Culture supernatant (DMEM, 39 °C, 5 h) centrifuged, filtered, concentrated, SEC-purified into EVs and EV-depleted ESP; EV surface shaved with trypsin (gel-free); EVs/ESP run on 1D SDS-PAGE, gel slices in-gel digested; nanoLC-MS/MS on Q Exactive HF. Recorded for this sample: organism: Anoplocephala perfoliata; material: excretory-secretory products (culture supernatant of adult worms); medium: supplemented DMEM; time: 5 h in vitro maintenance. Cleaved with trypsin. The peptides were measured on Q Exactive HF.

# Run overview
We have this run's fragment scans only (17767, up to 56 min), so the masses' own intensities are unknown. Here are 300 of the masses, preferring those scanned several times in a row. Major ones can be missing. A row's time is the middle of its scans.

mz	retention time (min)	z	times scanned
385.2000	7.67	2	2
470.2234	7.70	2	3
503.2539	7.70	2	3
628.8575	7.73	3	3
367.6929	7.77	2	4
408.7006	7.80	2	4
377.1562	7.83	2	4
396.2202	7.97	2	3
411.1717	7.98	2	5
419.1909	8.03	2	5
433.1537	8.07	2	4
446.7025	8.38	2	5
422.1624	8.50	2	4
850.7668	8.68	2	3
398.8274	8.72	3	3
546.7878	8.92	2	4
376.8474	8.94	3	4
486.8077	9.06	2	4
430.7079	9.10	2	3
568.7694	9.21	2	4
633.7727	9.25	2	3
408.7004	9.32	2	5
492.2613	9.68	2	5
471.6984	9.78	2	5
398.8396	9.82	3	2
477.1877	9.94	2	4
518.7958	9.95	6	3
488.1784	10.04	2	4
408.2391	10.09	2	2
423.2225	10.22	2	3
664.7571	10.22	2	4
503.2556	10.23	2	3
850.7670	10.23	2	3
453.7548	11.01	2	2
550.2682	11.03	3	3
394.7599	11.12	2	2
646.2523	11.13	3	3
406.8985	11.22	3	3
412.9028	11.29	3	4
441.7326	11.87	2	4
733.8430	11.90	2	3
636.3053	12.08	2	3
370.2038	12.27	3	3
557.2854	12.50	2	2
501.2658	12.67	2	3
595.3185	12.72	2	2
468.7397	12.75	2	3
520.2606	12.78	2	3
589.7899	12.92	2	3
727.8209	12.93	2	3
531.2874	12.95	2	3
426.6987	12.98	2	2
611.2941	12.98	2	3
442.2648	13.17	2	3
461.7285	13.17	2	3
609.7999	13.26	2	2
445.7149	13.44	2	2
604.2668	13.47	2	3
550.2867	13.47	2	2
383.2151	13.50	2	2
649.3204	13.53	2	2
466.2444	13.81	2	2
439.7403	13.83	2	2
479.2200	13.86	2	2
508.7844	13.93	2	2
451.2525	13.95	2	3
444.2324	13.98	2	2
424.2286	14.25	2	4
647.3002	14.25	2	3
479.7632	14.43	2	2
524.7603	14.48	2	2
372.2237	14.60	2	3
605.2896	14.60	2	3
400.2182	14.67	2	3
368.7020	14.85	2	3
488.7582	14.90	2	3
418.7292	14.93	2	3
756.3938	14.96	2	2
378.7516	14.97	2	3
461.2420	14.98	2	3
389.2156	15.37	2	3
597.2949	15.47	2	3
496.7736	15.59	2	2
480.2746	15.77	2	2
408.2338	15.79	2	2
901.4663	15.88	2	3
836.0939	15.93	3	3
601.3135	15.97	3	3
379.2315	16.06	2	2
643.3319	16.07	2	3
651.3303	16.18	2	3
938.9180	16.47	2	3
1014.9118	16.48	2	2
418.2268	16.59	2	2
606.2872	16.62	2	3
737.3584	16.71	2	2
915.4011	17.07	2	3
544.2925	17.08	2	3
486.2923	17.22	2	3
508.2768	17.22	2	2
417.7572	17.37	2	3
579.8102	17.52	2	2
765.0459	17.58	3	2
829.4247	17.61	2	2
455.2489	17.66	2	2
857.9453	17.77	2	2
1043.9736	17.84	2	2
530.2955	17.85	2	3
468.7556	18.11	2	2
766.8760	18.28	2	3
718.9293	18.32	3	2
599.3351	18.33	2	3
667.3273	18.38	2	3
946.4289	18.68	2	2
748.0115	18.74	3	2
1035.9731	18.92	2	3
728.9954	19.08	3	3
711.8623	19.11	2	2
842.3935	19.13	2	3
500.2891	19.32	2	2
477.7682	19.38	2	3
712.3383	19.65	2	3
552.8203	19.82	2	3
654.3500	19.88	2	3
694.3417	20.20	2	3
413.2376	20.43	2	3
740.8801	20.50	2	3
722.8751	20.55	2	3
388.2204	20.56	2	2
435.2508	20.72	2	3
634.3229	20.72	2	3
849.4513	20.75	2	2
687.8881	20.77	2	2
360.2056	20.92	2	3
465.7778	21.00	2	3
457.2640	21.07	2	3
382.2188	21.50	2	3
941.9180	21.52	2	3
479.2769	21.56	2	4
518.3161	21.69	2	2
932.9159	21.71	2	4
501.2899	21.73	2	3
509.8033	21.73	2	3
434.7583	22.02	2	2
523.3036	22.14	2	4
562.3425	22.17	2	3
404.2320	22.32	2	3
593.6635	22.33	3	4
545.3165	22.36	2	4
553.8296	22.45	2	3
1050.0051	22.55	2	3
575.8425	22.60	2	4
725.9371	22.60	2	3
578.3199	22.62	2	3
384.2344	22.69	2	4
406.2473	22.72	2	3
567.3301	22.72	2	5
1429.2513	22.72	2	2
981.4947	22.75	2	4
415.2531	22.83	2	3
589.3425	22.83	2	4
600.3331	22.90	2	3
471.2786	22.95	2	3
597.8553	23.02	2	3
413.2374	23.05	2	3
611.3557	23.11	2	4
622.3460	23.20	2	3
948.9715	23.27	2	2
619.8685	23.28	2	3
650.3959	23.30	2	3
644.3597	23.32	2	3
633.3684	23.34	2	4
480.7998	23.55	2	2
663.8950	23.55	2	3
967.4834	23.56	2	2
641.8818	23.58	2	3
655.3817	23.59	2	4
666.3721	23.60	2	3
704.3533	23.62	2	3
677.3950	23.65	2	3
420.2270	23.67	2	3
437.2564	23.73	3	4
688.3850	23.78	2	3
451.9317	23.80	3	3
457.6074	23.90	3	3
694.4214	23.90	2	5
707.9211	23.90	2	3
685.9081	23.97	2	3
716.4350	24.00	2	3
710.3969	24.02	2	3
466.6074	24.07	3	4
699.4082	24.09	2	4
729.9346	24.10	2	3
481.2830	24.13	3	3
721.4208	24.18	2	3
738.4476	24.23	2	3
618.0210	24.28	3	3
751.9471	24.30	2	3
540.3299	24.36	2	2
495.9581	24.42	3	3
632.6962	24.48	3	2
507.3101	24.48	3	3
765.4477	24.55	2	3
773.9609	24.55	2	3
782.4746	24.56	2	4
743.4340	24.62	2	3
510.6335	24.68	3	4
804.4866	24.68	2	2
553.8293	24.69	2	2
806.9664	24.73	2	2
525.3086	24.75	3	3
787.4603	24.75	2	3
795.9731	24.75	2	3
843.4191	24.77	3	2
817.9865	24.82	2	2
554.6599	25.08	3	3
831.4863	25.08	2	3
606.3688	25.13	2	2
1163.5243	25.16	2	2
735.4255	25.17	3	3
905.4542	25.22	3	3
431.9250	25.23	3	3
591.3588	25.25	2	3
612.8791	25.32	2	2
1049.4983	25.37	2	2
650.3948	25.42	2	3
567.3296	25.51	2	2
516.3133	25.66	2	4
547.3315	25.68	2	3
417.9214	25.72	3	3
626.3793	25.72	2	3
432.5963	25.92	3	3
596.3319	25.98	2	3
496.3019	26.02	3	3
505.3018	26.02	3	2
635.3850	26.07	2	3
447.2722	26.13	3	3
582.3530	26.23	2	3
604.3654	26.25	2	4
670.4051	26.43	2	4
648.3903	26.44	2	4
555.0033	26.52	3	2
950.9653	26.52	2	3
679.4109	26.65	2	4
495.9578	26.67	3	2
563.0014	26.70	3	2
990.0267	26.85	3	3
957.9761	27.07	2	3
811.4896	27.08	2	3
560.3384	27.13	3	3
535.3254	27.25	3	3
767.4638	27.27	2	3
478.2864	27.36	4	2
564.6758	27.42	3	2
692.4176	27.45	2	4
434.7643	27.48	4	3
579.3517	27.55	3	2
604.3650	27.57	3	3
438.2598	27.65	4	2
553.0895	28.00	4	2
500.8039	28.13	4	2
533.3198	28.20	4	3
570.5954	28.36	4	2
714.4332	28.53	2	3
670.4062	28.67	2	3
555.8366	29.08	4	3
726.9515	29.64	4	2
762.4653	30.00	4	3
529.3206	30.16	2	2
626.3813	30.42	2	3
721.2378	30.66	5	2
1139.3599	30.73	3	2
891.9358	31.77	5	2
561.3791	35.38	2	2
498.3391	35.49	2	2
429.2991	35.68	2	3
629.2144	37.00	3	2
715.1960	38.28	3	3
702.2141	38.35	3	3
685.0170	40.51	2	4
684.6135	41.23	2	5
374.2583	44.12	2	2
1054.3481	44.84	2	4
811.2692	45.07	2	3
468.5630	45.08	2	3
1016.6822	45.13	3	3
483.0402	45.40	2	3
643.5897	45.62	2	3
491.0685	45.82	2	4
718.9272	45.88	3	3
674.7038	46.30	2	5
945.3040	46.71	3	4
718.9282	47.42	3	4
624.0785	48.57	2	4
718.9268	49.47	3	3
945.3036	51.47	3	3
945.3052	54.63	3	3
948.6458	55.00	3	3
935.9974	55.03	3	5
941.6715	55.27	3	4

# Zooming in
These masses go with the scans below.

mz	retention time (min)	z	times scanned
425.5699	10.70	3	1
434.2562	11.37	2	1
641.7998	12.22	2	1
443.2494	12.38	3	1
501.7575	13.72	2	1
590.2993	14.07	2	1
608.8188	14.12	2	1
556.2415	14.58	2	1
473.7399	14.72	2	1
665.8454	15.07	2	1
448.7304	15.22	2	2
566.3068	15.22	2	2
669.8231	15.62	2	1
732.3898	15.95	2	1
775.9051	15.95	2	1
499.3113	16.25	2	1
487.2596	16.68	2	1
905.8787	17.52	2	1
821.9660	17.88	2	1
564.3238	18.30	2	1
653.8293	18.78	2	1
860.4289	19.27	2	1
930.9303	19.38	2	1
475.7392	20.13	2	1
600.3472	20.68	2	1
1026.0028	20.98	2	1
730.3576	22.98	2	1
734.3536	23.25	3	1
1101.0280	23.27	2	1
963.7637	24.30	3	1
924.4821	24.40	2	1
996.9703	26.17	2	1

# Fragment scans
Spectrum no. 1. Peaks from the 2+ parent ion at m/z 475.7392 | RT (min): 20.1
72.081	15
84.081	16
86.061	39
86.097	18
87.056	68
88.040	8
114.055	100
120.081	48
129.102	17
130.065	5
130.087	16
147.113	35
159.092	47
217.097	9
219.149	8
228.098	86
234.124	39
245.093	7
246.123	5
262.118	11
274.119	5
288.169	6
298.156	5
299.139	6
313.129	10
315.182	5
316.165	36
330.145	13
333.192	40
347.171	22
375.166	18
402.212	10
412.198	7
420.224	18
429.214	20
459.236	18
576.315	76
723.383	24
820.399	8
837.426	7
Peak annotations: 72.081 = imm. V | 84.081 = imm. K-17 | 86.061 = a1 | 87.056 = imm. N | 114.055 = b1 | 120.081 = imm. F | 129.102 = y1-18 | 130.087 = y1-17 | 147.113 = y1 | 159.092 = imm. W | 228.098 = b2 | 234.124 = internal-NF-28 | 246.123 = internal-SW-28 | 262.118 = internal-NF | 274.119 = internal-SW | 315.182 = y2-18 | 316.165 = y2-17 | 333.192 = y2 | 347.171 = a3 | 375.166 = b3 | 402.212 = y3-18 | 420.224 = y3 | 459.236 = y4-18 | 576.315 = y5 | 723.383 = y6 | 820.399 = y7-17 | 837.426 = y7
Sequence: [+42.0106]-ANFVGSWK
Posterior probability: 99%

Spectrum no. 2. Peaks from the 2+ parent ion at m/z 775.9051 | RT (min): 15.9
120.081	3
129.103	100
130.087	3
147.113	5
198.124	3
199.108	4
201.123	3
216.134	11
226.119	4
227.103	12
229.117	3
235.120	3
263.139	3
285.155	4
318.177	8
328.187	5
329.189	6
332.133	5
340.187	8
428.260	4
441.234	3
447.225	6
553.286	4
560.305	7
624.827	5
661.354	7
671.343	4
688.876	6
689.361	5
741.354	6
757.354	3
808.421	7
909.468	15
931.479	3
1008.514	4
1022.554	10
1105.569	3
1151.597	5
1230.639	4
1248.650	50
Peak annotations: 120.081 = imm. F | 129.103 = y1-18 | 130.087 = y1-17 | 147.113 = y1 | 198.124 = internal-SK-18 | 199.108 = internal-PE-28 | 216.134 = internal-SK | 227.103 = internal-PE | 285.155 = b3-18 | 318.177 = y3 | 340.187 = internal-PEI | 441.234 = internal-PEIT | 447.225 = y4 | 560.305 = y5 | 624.827 = y11^2+ | 661.354 = y6 | 688.876 = y12^2+ | 808.421 = y7 | 909.468 = y8 | 1022.554 = y9 | 1151.597 = y10 | 1230.639 = y11-18 | 1248.650 = y11
Sequence: SSKPEITFTLEGNK
Posterior probability: 99%

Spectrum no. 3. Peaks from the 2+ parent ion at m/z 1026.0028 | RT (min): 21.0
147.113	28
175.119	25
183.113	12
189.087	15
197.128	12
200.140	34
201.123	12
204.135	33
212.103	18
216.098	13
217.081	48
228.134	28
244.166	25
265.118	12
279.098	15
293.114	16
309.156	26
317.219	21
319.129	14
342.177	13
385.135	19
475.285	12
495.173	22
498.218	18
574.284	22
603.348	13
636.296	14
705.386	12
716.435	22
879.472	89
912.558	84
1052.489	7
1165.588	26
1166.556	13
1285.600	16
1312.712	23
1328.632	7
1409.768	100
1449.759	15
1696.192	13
Peak annotations: 147.113 = y1 | 189.087 = a2 | 216.098 = internal-GSA | 217.081 = b2 | 385.135 = internal-PGDD | 475.285 = y5 | 495.173 = b4 | 498.218 = internal-PGDDL | 603.348 = y6 | 705.386 = y14^2+ | 716.435 = y7 | 912.558 = y9 | 1312.712 = y13 | 1409.768 = y14
Sequence: SEYDFPGDDLPVIQGSALK
Posterior probability: 99%

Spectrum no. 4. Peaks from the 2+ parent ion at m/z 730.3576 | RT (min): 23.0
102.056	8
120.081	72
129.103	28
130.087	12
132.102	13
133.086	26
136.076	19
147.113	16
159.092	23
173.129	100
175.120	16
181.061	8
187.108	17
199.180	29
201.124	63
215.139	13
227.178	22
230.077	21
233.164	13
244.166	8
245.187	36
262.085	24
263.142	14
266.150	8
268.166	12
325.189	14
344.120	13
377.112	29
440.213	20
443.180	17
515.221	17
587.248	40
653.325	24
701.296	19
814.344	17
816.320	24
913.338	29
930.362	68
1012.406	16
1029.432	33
Peak annotations: 132.102 = y1 | 227.178 = y2-18 | 245.187 = y2 | 262.085 = b2 | 325.189 = internal-PLN | 344.120 = internal-NDN | 377.112 = b3 | 440.213 = internal-DPLN | 587.248 = b5 | 653.325 = internal-PLNDNV | 701.296 = b6 | 816.320 = b7 | 913.338 = b8-17 | 930.362 = b8 | 1012.406 = b9-17 | 1029.432 = b9
Sequence: NM[+15.9949]DPLNDNVVSLL
Posterior probability: 99%

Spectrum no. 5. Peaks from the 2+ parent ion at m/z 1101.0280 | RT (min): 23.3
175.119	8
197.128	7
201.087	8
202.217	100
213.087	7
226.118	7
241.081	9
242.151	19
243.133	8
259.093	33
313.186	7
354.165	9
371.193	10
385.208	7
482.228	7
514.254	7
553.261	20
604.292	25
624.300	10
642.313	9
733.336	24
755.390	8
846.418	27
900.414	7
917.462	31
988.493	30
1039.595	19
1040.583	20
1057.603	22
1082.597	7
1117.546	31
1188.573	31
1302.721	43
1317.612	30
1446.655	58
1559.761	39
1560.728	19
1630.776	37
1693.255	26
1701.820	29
Peak annotations: 201.087 = internal-EA | 241.081 = b2-18 | 242.151 = internal-LQ | 243.133 = internal-EL | 259.093 = b2 | 313.186 = internal-LQA | 354.165 = b3-18 | 371.193 = internal-ELQ | 385.208 = internal-AALE | 482.228 = b4-18 | 553.261 = b5-18 | 604.292 = y5 | 624.300 = b6-18 | 642.313 = b6 | 733.336 = y6 | 755.390 = b7 | 846.418 = y7 | 917.462 = y8 | 988.493 = y9 | 1117.546 = y10 | 1188.573 = y11 | 1317.612 = y12 | 1446.655 = y13 | 1559.761 = y14 | 1630.776 = y15 | 1701.820 = y16
Sequence: EELQAALEEAEAALEQEEAK
Posterior probability: 99%

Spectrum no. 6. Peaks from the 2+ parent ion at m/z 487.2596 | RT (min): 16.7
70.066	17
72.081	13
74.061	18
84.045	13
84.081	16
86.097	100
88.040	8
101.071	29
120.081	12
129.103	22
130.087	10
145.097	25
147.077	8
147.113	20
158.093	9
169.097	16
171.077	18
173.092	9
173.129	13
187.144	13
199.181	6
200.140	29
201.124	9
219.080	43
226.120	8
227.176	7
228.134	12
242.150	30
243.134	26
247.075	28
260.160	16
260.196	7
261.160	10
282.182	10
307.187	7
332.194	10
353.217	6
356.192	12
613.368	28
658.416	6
Peak annotations: 70.066 = imm. P | 84.081 = imm. K-17 | 86.097 = imm. L/I | 88.040 = a1 | 129.103 = y1-18 | 130.087 = y1-17 | 147.113 = y1 | 169.097 = internal-PA | 219.080 = a2 | 247.075 = b2 | 282.182 = internal-IPA | 307.187 = y6^2+ | 332.194 = y3 | 353.217 = internal-PAIA | 613.368 = y6
Sequence: DMIPAIANK via the M+1 peak
Posterior probability: 90%

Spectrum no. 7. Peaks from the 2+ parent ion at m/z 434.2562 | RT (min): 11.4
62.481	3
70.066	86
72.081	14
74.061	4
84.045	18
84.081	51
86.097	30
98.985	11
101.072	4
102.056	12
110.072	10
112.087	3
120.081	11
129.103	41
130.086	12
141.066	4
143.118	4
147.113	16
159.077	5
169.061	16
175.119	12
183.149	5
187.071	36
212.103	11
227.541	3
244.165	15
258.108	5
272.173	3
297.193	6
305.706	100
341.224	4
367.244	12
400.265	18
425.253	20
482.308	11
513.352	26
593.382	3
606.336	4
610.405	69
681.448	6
Peak annotations: 70.066 = imm. P | 84.045 = imm. E-18 | 84.081 = imm. K-17 | 86.097 = imm. L/I | 102.056 = a1 | 112.087 = imm. R-17 | 129.103 = y1-18 | 130.086 = y1-17 | 147.113 = y1 | 159.077 = a2 | 169.061 = b2-18 | 187.071 = b2 | 244.165 = y2 | 258.108 = b3 | 297.193 = y5-17^2+ | 305.706 = y5^2+ | 341.224 = y6^2+ | 367.244 = internal-PLR | 400.265 = y3 | 425.253 = precursor-18^2+ | 513.352 = y4 | 593.382 = y5-17 | 606.336 = b6-18 | 610.405 = y5 | 681.448 = y6
Sequence: EGAPLRPK
Posterior probability: 95%

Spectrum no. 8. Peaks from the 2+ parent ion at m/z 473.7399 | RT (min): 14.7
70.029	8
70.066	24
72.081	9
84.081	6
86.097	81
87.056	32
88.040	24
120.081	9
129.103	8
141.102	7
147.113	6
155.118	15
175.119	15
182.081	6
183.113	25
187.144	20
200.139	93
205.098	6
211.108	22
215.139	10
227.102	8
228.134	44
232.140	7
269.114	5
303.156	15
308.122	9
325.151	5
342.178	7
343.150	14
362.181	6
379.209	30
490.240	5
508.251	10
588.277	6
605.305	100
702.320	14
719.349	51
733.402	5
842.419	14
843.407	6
Peak annotations: 70.066 = imm. P | 86.097 = imm. L/I | 87.056 = a1 | 120.081 = imm. F | 175.119 = y1 | 200.139 = a2 | 205.098 = internal-FG | 211.108 = b2-17 | 227.102 = internal-PE | 228.134 = b2 | 232.140 = y2 | 303.156 = y5^2+ | 325.151 = b3-17 | 342.178 = b3 | 362.181 = y3-17 | 379.209 = y3 | 490.240 = y4-18 | 508.251 = y4 | 588.277 = y5-17 | 605.305 = y5 | 702.320 = y6-17 | 719.349 = y6
Sequence: NLNPEFGR
Posterior probability: 99%

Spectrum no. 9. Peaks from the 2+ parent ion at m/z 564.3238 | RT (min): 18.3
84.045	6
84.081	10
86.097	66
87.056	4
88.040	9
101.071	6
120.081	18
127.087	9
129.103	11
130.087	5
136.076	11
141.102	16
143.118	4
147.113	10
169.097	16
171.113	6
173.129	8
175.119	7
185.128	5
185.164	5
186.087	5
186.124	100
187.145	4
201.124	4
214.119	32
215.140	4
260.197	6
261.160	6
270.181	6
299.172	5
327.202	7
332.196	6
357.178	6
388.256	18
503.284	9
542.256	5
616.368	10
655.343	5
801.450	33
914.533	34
Peak annotations: 84.045 = imm. Q-17 | 84.081 = imm. K-17 | 86.097 = imm. L/I | 87.056 = a1 | 88.040 = imm. D | 101.071 = imm. Q | 129.103 = y1-18 | 130.087 = y1-17 | 143.118 = internal-LG-28 | 147.113 = y1 | 171.113 = internal-LG | 185.128 = internal-AL | 186.087 = internal-GQ | 186.124 = a2 | 214.119 = b2 | 260.197 = y2 | 270.181 = internal-VLG | 299.172 = internal-LGQ | 327.202 = b3 | 357.178 = internal-QLD | 388.256 = y4 | 503.284 = y5 | 616.368 = y6 | 801.450 = y8 | 914.533 = y9
Sequence: NVLGQLDGALK
Posterior probability: 99%

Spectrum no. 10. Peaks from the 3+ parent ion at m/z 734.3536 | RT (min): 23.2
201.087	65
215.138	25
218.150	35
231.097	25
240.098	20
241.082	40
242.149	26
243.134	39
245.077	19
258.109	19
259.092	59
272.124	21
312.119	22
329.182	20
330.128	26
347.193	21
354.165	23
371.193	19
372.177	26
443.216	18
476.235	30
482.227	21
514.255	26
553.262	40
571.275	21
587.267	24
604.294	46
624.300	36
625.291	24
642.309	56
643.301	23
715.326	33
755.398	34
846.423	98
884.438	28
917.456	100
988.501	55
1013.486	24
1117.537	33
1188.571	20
The same neutral mass as scan 5, in a different charge state and at about the same time. Shared peaks include scan 5's b6, b7, y5, y7, y8, y9, y10 and y11.
Peak annotations: 201.087 = internal-EA | 215.138 = internal-EL-28 | 218.150 = y2 | 231.097 = a2 | 240.098 = internal-EQ-18 | 241.082 = b2-18 | 242.149 = internal-LQ | 243.134 = internal-EL | 258.109 = internal-EQ | 259.092 = b2 | 272.124 = internal-AEA | 312.119 = internal-EEA-18 | 329.182 = y3-18 | 330.128 = internal-EEA | 347.193 = y3 | 354.165 = b3-18 | 371.193 = internal-ELQ | 372.177 = b3 | 443.216 = internal-ALEE | 476.235 = y4 | 482.227 = b4-18 | 553.262 = b5-18 | 571.275 = b5 | 587.267 = y5-17 | 604.294 = y5 | 624.300 = b6-18 | 625.291 = b6-17 | 642.309 = b6 | 715.326 = y6-18 | 755.398 = b7 | 846.423 = y7 | 884.438 = b8 | 917.456 = y8 | 988.501 = y9 | 1013.486 = b9 | 1117.537 = y10 | 1188.571 = y11
Sequence: EELQAALEEAEAALEQEEAK
Posterior probability: 99%

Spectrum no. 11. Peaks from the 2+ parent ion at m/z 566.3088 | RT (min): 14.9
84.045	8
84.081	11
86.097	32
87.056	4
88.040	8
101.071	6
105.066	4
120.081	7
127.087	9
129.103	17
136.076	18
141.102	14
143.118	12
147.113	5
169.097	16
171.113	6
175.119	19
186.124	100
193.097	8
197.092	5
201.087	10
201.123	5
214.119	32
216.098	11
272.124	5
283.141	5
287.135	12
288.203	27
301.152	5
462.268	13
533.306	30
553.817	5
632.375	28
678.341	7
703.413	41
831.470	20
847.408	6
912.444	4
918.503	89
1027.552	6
Peak annotations: 84.045 = imm. Q-17 | 86.097 = imm. L/I | 87.056 = a1 | 101.071 = imm. Q | 143.118 = internal-AV-28 | 171.113 = internal-AV | 175.119 = y1 | 186.124 = a2 | 197.092 = b2-17 | 201.123 = internal-SL | 214.119 = b2 | 216.098 = internal-SQ | 283.141 = b3-18 | 287.135 = internal-SQA | 288.203 = y2 | 301.152 = b3 | 462.268 = y4 | 533.306 = y5 | 632.375 = y6 | 703.413 = y7 | 831.470 = y8 | 918.503 = y9
Sequence: NVSQAVASSLR
Posterior probability: 99%

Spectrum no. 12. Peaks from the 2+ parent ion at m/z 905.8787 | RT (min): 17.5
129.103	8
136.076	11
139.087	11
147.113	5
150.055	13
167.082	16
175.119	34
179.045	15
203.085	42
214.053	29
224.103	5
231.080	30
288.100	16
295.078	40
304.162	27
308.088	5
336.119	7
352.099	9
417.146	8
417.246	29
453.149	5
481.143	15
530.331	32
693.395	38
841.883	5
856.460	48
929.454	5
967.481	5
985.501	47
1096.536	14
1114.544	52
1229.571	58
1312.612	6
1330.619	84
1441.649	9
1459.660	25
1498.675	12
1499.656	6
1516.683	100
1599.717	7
Peak annotations: 136.076 = imm. Y | 175.119 = y1 | 231.080 = b2-64 | 288.100 = b3-64 | 295.078 = b2 | 304.162 = y2 | 352.099 = b3 | 417.146 = b4-64 | 417.246 = y3 | 453.149 = a4 | 481.143 = b4 | 530.331 = y4 | 693.395 = y5 | 856.460 = y6 | 985.501 = y7 | 1096.536 = y8-18 | 1114.544 = y8 | 1229.571 = y9 | 1312.612 = y10-18 | 1330.619 = y10 | 1441.649 = y11-18 | 1459.660 = y11 | 1498.675 = y12-18 | 1499.656 = y12-17 | 1516.683 = y12 | 1599.717 = y13-64
Sequence: M[+15.9949]M[+15.9949]GETDEEYYLIER
Posterior probability: 99%

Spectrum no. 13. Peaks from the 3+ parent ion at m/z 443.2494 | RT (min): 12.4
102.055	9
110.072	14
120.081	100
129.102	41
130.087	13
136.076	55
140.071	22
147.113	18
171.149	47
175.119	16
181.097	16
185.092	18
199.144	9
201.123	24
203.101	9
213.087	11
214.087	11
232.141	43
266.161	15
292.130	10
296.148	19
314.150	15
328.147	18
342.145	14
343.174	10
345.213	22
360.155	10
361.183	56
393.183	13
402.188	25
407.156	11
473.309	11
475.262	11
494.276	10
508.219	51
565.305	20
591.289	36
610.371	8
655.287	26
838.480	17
Peak annotations: 110.072 = imm. H | 129.102 = y1-18 | 130.087 = y1-17 | 136.076 = imm. Y | 147.113 = y1 | 171.149 = a2 | 199.144 = b2 | 345.213 = y3 | 407.156 = internal-YQD | 473.309 = y4 | 475.262 = y8-17^2+ | 494.276 = internal-DIHK | 565.305 = y9^2+ | 610.371 = y5 | 838.480 = y7
Sequence: VVYQDIHKPTK
Posterior probability: 99%

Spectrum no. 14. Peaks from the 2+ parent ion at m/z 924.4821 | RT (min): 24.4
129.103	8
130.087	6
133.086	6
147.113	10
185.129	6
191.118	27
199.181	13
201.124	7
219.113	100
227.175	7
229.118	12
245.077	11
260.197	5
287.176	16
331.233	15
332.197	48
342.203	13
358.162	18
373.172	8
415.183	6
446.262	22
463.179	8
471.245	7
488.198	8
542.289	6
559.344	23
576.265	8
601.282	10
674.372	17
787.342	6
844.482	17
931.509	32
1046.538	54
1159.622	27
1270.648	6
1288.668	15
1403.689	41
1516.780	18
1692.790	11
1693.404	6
Peak annotations: 129.103 = y1-18 | 130.087 = y1-17 | 147.113 = y1 | 185.129 = internal-AL | 191.118 = a2 | 199.181 = internal-LL-28 | 201.124 = internal-LD-28 | 219.113 = b2 | 227.175 = internal-LL | 229.118 = internal-LD | 245.077 = internal-DE | 260.197 = y2 | 331.233 = y3 | 332.197 = b3 | 342.203 = internal-LLD | 358.162 = internal-LDE | 373.172 = internal-IDSG | 415.183 = internal-DIDA | 446.262 = y4 | 471.245 = internal-LLDE | 559.344 = y5 | 674.372 = y6 | 844.482 = y8 | 931.509 = y9 | 1046.538 = y10 | 1159.622 = y11 | 1270.648 = y12-18 | 1288.668 = y12 | 1403.689 = y13 | 1516.780 = y14
Sequence: FALLDEIDSGLDIDALK
Posterior probability: 99%

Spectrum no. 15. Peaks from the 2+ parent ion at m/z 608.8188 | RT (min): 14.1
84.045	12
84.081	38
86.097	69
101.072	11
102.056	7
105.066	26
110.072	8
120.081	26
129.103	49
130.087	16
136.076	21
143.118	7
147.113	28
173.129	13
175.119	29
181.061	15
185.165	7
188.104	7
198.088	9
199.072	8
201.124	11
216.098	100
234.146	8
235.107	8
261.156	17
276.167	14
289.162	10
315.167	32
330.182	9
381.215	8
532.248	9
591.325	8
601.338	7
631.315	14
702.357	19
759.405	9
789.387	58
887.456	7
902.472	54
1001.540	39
Peak annotations: 84.045 = imm. E-18 | 86.097 = imm. L/I | 101.072 = imm. Q | 102.056 = imm. E | 173.129 = internal-LS-28 | 175.119 = y1 | 188.104 = a2 | 198.088 = b2-18 | 199.072 = b2-17 | 201.124 = internal-LS | 216.098 = b2 | 289.162 = y2 | 315.167 = b3 | 532.248 = y4 | 631.315 = y5 | 702.357 = y6 | 789.387 = y7 | 902.472 = y8 | 1001.540 = y9
Sequence: SQVLSAVNENR
Posterior probability: 99%

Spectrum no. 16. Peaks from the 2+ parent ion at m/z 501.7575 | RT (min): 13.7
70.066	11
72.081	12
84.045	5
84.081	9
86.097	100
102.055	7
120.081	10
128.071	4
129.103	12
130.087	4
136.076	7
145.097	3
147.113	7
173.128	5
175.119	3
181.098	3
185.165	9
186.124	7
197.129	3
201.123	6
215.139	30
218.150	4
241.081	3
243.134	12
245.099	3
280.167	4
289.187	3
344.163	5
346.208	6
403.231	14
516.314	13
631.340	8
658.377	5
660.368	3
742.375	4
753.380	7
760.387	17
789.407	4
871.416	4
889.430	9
Peak annotations: 84.045 = imm. E-18 | 84.081 = imm. K-17 | 86.097 = imm. L/I | 102.055 = imm. E | 129.103 = y1-18 | 130.087 = y1-17 | 147.113 = y1 | 201.123 = y2-17 | 215.139 = a2 | 218.150 = y2 | 243.134 = b2 | 289.187 = y3 | 346.208 = y4 | 403.231 = y5 | 516.314 = y6 | 631.340 = y7 | 742.375 = y8-18 | 760.387 = y8 | 871.416 = y9-18 | 889.430 = y9
Sequence: IEEDLGGAAK
Posterior probability: 99%

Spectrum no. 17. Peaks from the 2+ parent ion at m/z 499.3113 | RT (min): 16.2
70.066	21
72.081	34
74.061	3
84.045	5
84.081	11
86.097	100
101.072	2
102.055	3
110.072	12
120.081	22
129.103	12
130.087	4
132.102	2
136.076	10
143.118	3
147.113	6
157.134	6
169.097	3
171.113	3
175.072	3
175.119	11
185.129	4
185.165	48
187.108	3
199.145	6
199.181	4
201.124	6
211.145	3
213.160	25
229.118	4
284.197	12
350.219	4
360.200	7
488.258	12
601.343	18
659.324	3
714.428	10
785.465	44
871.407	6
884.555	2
Peak annotations: 72.081 = imm. V | 84.045 = imm. Q-17 | 86.097 = imm. L/I | 101.072 = imm. Q | 143.118 = internal-VA-28 | 157.134 = internal-AL-28 | 171.113 = internal-VA | 175.119 = y1 | 185.129 = internal-AL | 185.165 = a2 | 213.160 = b2 | 284.197 = b3 | 360.200 = y3 | 488.258 = y4 | 601.343 = y5 | 714.428 = y6 | 785.465 = y7
Sequence: LVALLQGQR
Posterior probability: 99%

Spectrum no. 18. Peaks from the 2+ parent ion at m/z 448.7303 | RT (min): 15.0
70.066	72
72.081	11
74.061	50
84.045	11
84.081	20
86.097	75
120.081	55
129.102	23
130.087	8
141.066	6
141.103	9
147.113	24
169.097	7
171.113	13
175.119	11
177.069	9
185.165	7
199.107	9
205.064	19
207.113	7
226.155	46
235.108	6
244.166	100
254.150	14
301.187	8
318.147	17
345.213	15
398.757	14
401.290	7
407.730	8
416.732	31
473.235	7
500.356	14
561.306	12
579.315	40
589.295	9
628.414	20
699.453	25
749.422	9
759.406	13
Peak annotations: 70.066 = imm. P | 74.061 = imm. T | 84.081 = imm. K-17 | 86.097 = imm. L/I | 120.081 = imm. F | 129.102 = y1-18 | 130.087 = y1-17 | 141.066 = b2-64 | 147.113 = y1 | 171.113 = internal-GI | 177.069 = a2 | 199.107 = internal-TP | 205.064 = b2 | 207.113 = internal-SF-28 | 226.155 = y2-18 | 235.108 = internal-SF | 244.166 = y2 | 254.150 = b3-64 | 318.147 = b3 | 345.213 = y3 | 416.732 = precursor-64^2+ | 561.306 = y5-18 | 579.315 = y5 | 589.295 = b6-64 | 749.422 = y7
Sequence: M[+15.9949]GISFTPK
Posterior probability: 99%

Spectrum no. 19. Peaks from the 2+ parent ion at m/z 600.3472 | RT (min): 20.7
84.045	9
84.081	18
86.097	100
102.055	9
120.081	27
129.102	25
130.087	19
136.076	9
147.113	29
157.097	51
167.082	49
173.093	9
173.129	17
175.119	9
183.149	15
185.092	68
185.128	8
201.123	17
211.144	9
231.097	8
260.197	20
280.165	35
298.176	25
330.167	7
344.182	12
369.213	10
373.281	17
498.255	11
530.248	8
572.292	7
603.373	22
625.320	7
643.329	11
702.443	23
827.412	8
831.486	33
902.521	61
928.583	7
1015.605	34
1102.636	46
Peak annotations: 84.045 = imm. E-18 | 84.081 = imm. K-17 | 86.097 = imm. L/I | 102.055 = imm. E | 129.102 = y1-18 | 130.087 = y1-17 | 147.113 = y1 | 157.097 = a2 | 167.082 = b2-18 | 173.129 = internal-SL-28 | 185.092 = b2 | 185.128 = internal-LA | 201.123 = internal-SL | 231.097 = internal-TE | 260.197 = y2 | 280.165 = b3-18 | 298.176 = b3 | 330.167 = internal-EVT | 344.182 = internal-TEL | 369.213 = b4 | 373.281 = y3 | 498.255 = b5 | 603.373 = y5 | 702.443 = y6 | 827.412 = b8 | 831.486 = y7 | 902.521 = y8 | 1015.605 = y9 | 1102.636 = y10
Sequence: PSLAEVTELLK
Posterior probability: 99%

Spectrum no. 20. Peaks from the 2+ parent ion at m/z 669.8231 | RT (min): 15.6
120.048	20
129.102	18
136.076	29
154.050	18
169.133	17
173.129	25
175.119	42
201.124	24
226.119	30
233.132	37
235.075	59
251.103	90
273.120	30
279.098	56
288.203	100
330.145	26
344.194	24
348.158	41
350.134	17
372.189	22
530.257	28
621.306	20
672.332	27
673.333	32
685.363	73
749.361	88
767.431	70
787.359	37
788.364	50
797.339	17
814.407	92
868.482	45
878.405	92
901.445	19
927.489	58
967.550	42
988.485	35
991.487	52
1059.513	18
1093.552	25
Peak annotations: 173.129 = a2 | 175.119 = y1 | 201.124 = b2 | 288.203 = y2 | 330.145 = b3-18 | 348.158 = b3 | 621.306 = y5 | 685.363 = y7-64 | 749.361 = y7 | 814.407 = y8-64 | 878.405 = y8 | 927.489 = y9-64 | 991.487 = y9
Sequence: ISM[+15.9949]IEGAAM[+15.9949]DLR
Posterior probability: 99%

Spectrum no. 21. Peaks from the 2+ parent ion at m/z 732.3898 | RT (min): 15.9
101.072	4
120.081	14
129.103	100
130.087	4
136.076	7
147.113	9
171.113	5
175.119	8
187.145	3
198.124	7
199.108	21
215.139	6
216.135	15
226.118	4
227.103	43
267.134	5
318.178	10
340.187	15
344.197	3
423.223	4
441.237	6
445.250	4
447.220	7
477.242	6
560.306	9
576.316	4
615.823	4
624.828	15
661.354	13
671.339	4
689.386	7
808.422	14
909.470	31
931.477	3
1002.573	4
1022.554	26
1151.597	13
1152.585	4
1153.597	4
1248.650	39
Against scan 2, this peptide measures about 87.03 Da lighter. The peaks in common include scan 2's y5, y6, y7, y8, y9, y10, y11 and y11^2+.
Peak annotations: 120.081 = imm. F | 129.103 = y1-18 | 130.087 = y1-17 | 147.113 = y1 | 187.145 = internal-IT-28 | 198.124 = b2-18 | 199.108 = b2-17 | 215.139 = internal-IT | 216.135 = b2 | 227.103 = internal-PE | 318.178 = y3 | 340.187 = internal-PEI | 441.237 = internal-PEIT | 447.220 = y4 | 560.306 = y5 | 615.823 = y11-18^2+ | 624.828 = y11^2+ | 661.354 = y6 | 808.422 = y7 | 909.470 = y8 | 1022.554 = y9 | 1151.597 = y10 | 1248.650 = y11
Sequence: SKPEITFTLEGNK
Posterior probability: 99%

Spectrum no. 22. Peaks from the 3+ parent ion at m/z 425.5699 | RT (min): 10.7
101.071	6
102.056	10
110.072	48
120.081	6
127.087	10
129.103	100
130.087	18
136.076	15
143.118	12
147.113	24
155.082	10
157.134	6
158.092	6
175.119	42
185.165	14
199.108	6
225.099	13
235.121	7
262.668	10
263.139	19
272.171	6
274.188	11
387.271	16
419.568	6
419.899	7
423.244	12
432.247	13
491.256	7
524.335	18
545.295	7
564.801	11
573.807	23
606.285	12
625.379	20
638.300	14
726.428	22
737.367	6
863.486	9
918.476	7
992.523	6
Peak annotations: 102.056 = imm. E | 110.072 = imm. H | 127.087 = internal-GP-28 | 155.082 = internal-GP | 158.092 = y1-17 | 175.119 = y1 | 262.668 = y4^2+ | 274.188 = y2 | 387.271 = y3 | 419.568 = precursor-18^3+ | 419.899 = precursor-17^3+ | 423.244 = y7-18^2+ | 432.247 = y7^2+ | 524.335 = y4 | 545.295 = y9^2+ | 564.801 = y10-18^2+ | 573.807 = y10^2+ | 625.379 = y5 | 726.428 = y6 | 863.486 = y7 | 992.523 = y8
Sequence: KGPEHTTHIVR
Posterior probability: 99%

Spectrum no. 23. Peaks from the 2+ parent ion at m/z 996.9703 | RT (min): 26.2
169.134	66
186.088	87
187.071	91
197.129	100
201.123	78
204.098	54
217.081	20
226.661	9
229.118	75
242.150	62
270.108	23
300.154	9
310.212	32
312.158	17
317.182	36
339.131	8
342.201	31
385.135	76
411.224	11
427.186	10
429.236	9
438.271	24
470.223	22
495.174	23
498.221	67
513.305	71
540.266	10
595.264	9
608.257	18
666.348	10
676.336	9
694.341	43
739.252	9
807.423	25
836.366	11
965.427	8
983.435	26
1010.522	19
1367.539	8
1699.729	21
Peak annotations: 169.134 = internal-PV-28 | 186.088 = y2-18 | 187.071 = y2-17 | 197.129 = internal-PV | 201.123 = a2 | 204.098 = y2 | 217.081 = internal-SE | 229.118 = b2 | 242.150 = internal-IQ | 270.108 = internal-PGD | 300.154 = y3-17 | 310.212 = internal-LPV | 317.182 = y3 | 342.201 = b3 | 385.135 = internal-PGDD | 411.224 = b4-18 | 429.236 = b4 | 438.271 = internal-PVIQ | 495.174 = internal-SEYD | 498.221 = internal-PGDDL | 513.305 = y5 | 540.266 = b5-18 | 836.366 = b7 | 965.427 = b8-18 | 983.435 = b8 | 1010.522 = y10
Sequence: DLLSEYDFPGDDLPVIQG
Posterior probability: 99%

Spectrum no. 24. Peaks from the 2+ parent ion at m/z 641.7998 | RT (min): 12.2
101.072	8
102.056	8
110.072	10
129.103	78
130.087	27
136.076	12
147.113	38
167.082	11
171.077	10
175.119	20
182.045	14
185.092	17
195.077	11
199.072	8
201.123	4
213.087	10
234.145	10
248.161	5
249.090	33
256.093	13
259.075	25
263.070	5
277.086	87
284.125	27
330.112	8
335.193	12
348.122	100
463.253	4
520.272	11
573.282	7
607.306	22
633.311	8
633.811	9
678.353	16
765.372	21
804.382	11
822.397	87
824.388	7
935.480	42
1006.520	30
Peak annotations: 101.072 = imm. Q | 102.056 = imm. E | 129.103 = y1-18 | 130.087 = y1-17 | 147.113 = y1 | 213.087 = b2-64 | 234.145 = y2 | 249.090 = a2 | 259.075 = b2-18 | 277.086 = b2 | 284.125 = b3-64 | 330.112 = b3-18 | 335.193 = y3 | 348.122 = b3 | 463.253 = y4 | 520.272 = y5 | 607.306 = y6 | 765.372 = y8 | 804.382 = y9-18 | 822.397 = y9 | 935.480 = y10 | 1006.520 = y11
Sequence: M[+15.9949]EALGSASGQTSK
Posterior probability: 99%

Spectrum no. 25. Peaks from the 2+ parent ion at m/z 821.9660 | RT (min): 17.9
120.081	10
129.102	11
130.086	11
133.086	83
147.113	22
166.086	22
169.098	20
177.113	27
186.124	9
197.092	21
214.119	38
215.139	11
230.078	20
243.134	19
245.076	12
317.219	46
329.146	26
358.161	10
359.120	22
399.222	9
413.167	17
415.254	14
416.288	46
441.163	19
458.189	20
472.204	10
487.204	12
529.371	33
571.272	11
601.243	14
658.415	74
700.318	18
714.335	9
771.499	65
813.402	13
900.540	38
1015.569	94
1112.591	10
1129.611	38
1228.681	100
Peak annotations: 129.102 = y1-18 | 130.086 = y1-17 | 147.113 = y1 | 186.124 = internal-VN-28 | 214.119 = internal-VN | 215.139 = internal-EI-28 | 230.078 = internal-ND | 243.134 = internal-EI | 245.076 = internal-DE | 317.219 = y3 | 329.146 = internal-VND | 358.161 = internal-DEI | 359.120 = internal-NDE | 399.222 = internal-EIVG | 416.288 = y4 | 458.189 = internal-VNDE | 472.204 = internal-NDEI | 487.204 = internal-DEIE | 529.371 = y5 | 658.415 = y6 | 771.499 = y7 | 900.540 = y8 | 1015.569 = y9 | 1112.591 = y10-17 | 1129.611 = y10 | 1228.681 = y11
Sequence: GTVRVNDEIEIVGIK via the M+1 peak
Posterior probability: 99%

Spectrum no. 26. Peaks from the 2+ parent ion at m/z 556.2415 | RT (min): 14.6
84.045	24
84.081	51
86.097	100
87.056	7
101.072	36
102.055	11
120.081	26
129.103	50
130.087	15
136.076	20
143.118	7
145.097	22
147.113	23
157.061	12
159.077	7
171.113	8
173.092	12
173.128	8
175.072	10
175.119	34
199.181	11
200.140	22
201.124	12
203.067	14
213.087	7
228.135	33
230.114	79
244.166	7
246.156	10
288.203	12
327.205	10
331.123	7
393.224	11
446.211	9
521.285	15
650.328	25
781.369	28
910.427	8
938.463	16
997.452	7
Peak annotations: 84.045 = imm. E-18 | 101.072 = imm. Q | 102.055 = imm. E | 120.081 = imm. F | 175.072 = a2 | 175.119 = y1 | 203.067 = b2 | 246.156 = y2 | 331.123 = b3 | 393.224 = y3 | 446.211 = y7-18^2+ | 521.285 = y4 | 650.328 = y5 | 781.369 = y6
Sequence: SDQMEQFAR
Posterior probability: 90%

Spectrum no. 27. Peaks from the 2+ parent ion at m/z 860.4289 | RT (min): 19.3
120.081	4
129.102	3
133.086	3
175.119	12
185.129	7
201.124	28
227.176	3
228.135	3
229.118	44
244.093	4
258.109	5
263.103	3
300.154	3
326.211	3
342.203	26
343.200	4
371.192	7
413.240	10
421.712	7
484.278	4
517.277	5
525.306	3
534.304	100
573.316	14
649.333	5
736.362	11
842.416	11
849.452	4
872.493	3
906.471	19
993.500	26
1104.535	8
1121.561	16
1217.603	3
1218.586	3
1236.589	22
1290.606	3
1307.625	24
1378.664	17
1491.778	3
Peak annotations: 175.119 = y1 | 185.129 = internal-LA | 201.124 = a2 | 227.176 = internal-LL | 229.118 = b2 | 244.093 = internal-DQ | 342.203 = b3 | 413.240 = b4 | 517.277 = y4-17 | 534.304 = y4 | 649.333 = y5 | 736.362 = y6 | 849.452 = y7 | 906.471 = y8 | 1290.606 = y12-17 | 1307.625 = y12 | 1378.664 = y13
Sequence: N[+0.9840]LLAGDQTGLSDPYVR
Posterior probability: 98%

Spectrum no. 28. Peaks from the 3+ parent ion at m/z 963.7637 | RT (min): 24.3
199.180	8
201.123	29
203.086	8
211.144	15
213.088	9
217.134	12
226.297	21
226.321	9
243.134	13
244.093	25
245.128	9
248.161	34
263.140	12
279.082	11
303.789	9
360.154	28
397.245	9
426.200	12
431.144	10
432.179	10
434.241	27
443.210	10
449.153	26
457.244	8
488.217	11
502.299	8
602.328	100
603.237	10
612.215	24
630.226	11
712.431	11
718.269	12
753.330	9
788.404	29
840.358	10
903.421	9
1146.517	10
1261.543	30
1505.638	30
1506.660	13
Peak annotations: 201.123 = internal-SI | 211.144 = internal-PI | 213.088 = internal-DP | 217.134 = internal-PF-28 | 243.134 = internal-IE | 244.093 = internal-DQ | 245.128 = internal-PF | 248.161 = y2 | 279.082 = b2 | 360.154 = internal-DPF | 397.245 = internal-PIVS | 434.241 = y3 | 443.210 = y7-18^2+ | 449.153 = b4-18 | 602.328 = y5 | 603.237 = internal-PFDQD | 612.215 = b5-18 | 630.226 = b5 | 718.269 = internal-PFDQDD | 753.330 = y12^2+ | 788.404 = y6 | 840.358 = b7 | 903.421 = y7 | 1146.517 = y9 | 1261.543 = y10
Sequence: MM[+15.9949]STYPIVSIEDPFDQDDWPAWTK via the M+1 peak
Posterior probability: 50%
Other candidates: M[+15.9949]MSTYPIVSIEDPFDQDDWPAWTK via the M+1 peak (40%)
The fragments leave the site open.

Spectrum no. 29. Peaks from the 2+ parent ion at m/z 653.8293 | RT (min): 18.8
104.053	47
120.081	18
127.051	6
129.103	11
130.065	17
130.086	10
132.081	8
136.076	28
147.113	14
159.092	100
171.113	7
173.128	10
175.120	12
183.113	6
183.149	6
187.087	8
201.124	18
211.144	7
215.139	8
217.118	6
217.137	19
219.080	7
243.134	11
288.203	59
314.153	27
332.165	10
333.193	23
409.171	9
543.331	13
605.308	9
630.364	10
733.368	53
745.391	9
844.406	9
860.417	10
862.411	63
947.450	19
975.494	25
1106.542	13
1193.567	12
Compared with scan 20, the neutral mass is about 31.99 Da lighter. Recurring here: scan 20's b2, y1 and y2.
Peak annotations: 104.053 = imm. M | 173.128 = a2 | 175.120 = y1 | 183.113 = b2-18 | 201.124 = b2 | 215.139 = internal-IE-28 | 219.080 = internal-SM | 243.134 = internal-IE | 288.203 = y2 | 314.153 = b3-18 | 332.165 = b3 | 605.308 = y5 | 733.368 = y7 | 844.406 = y8-18 | 862.411 = y8 | 975.494 = y9 | 1106.542 = y10 | 1193.567 = y11
Sequence: ISMIEGAAMDLR
Posterior probability: 99%

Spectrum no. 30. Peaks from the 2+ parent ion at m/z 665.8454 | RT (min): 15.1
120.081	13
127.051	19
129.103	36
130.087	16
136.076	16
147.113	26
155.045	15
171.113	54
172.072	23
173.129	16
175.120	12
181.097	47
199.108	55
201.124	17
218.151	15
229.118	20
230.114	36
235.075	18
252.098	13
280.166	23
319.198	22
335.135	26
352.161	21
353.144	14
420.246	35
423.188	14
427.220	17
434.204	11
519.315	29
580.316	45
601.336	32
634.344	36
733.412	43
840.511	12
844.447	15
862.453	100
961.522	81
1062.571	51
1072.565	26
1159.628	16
Peak annotations: 129.103 = y1-18 | 130.087 = y1-17 | 147.113 = y1 | 155.045 = b2-17 | 171.113 = internal-PT-28 | 172.072 = b2 | 181.097 = internal-PT-18 | 199.108 = internal-PT | 201.124 = y2-17 | 218.151 = y2 | 229.118 = internal-VE | 252.098 = b3-17 | 319.198 = y3 | 352.161 = b4-18 | 353.144 = b4-17 | 420.246 = y4 | 427.220 = internal-PTVE | 519.315 = y5 | 580.316 = y11^2+ | 634.344 = y6 | 733.412 = y7 | 844.447 = y8-18 | 862.453 = y8 | 961.522 = y9 | 1062.571 = y10 | 1159.628 = y11
Sequence: GNPTVEVDVTTAK
Posterior probability: 99%

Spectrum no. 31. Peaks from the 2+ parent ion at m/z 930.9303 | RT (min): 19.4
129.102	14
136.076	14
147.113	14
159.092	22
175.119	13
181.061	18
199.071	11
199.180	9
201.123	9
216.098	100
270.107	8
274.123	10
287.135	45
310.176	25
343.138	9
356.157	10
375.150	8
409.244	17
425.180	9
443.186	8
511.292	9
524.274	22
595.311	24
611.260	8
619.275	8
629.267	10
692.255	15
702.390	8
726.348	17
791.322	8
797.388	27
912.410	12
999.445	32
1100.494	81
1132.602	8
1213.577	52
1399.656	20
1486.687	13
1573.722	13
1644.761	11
Peak annotations: 129.102 = y1-18 | 136.076 = imm. Y | 147.113 = y1 | 159.092 = imm. W | 199.071 = b2-17 | 216.098 = b2 | 270.107 = b3-17 | 274.123 = internal-AMA | 287.135 = b3 | 310.176 = y2 | 356.157 = b4-18 | 375.150 = internal-TSDA | 409.244 = y3 | 443.186 = b5-18 | 524.274 = y4 | 595.311 = y5 | 629.267 = b6-18 | 726.348 = y6 | 797.388 = y7 | 912.410 = y8 | 999.445 = y9 | 1100.494 = y10 | 1213.577 = y11 | 1399.656 = y12 | 1486.687 = y13 | 1573.722 = y14 | 1644.761 = y15
Sequence: SQASSWITSDAMADVYK via the M+1 peak
Posterior probability: 99%

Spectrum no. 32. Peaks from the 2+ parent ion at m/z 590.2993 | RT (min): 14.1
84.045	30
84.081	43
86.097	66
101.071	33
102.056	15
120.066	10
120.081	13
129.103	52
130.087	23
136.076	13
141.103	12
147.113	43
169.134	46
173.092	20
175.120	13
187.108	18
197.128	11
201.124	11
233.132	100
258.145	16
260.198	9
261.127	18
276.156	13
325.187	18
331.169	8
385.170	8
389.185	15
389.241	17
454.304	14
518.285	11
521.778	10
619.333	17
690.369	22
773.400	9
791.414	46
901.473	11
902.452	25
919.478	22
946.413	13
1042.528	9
Peak annotations: 84.045 = imm. E-18 | 84.081 = imm. K-17 | 86.097 = imm. L/I | 101.071 = imm. Q | 102.056 = imm. E | 129.103 = y1-18 | 130.087 = y1-17 | 147.113 = y1 | 173.092 = internal-TA | 197.128 = b2-64 | 233.132 = a2 | 258.145 = y2-18 | 261.127 = b2 | 276.156 = y2 | 325.187 = b3-64 | 389.185 = b3 | 389.241 = y3 | 518.285 = y4 | 619.333 = y5 | 690.369 = y6 | 773.400 = y7-18 | 791.414 = y7 | 901.473 = y8-18 | 902.452 = y8-17 | 919.478 = y8
Sequence: M[+15.9949]LQTATELEK
Posterior probability: 99%

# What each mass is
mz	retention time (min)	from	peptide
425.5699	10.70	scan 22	KGPEHTTHIVR
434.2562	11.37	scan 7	EGAPLRPK
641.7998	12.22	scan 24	M[+15.9949]EALGSASGQTSK
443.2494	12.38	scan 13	VVYQDIHKPTK
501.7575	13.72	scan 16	IEEDLGGAAK
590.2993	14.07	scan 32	M[+15.9949]LQTATELEK
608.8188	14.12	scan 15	SQVLSAVNENR
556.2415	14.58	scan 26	SDQMEQFAR
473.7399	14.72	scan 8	NLNPEFGR
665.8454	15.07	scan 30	GNPTVEVDVTTAK
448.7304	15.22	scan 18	M[+15.9949]GISFTPK
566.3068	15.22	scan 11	NVSQAVASSLR
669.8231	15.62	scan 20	ISM[+15.9949]IEGAAM[+15.9949]DLR
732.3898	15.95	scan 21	SKPEITFTLEGNK
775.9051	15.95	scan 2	SSKPEITFTLEGNK
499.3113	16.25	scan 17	LVALLQGQR
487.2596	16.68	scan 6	DMIPAIANK via the M+1 peak
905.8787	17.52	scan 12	M[+15.9949]M[+15.9949]GETDEEYYLIER
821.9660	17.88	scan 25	GTVRVNDEIEIVGIK via the M+1 peak
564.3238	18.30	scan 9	NVLGQLDGALK
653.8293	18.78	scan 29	ISMIEGAAMDLR
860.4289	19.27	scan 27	N[+0.9840]LLAGDQTGLSDPYVR
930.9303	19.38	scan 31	SQASSWITSDAMADVYK via the M+1 peak
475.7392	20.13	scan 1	[+42.0106]-ANFVGSWK
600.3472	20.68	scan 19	PSLAEVTELLK
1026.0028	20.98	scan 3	SEYDFPGDDLPVIQGSALK
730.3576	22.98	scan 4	NM[+15.9949]DPLNDNVVSLL
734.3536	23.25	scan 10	EELQAALEEAEAALEQEEAK
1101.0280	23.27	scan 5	EELQAALEEAEAALEQEEAK
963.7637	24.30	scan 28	MM[+15.9949]STYPIVSIEDPFDQDDWPAWTK via the M+1 peak (site uncertain)
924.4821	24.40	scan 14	FALLDEIDSGLDIDALK
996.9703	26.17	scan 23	DLLSEYDFPGDDLPVIQG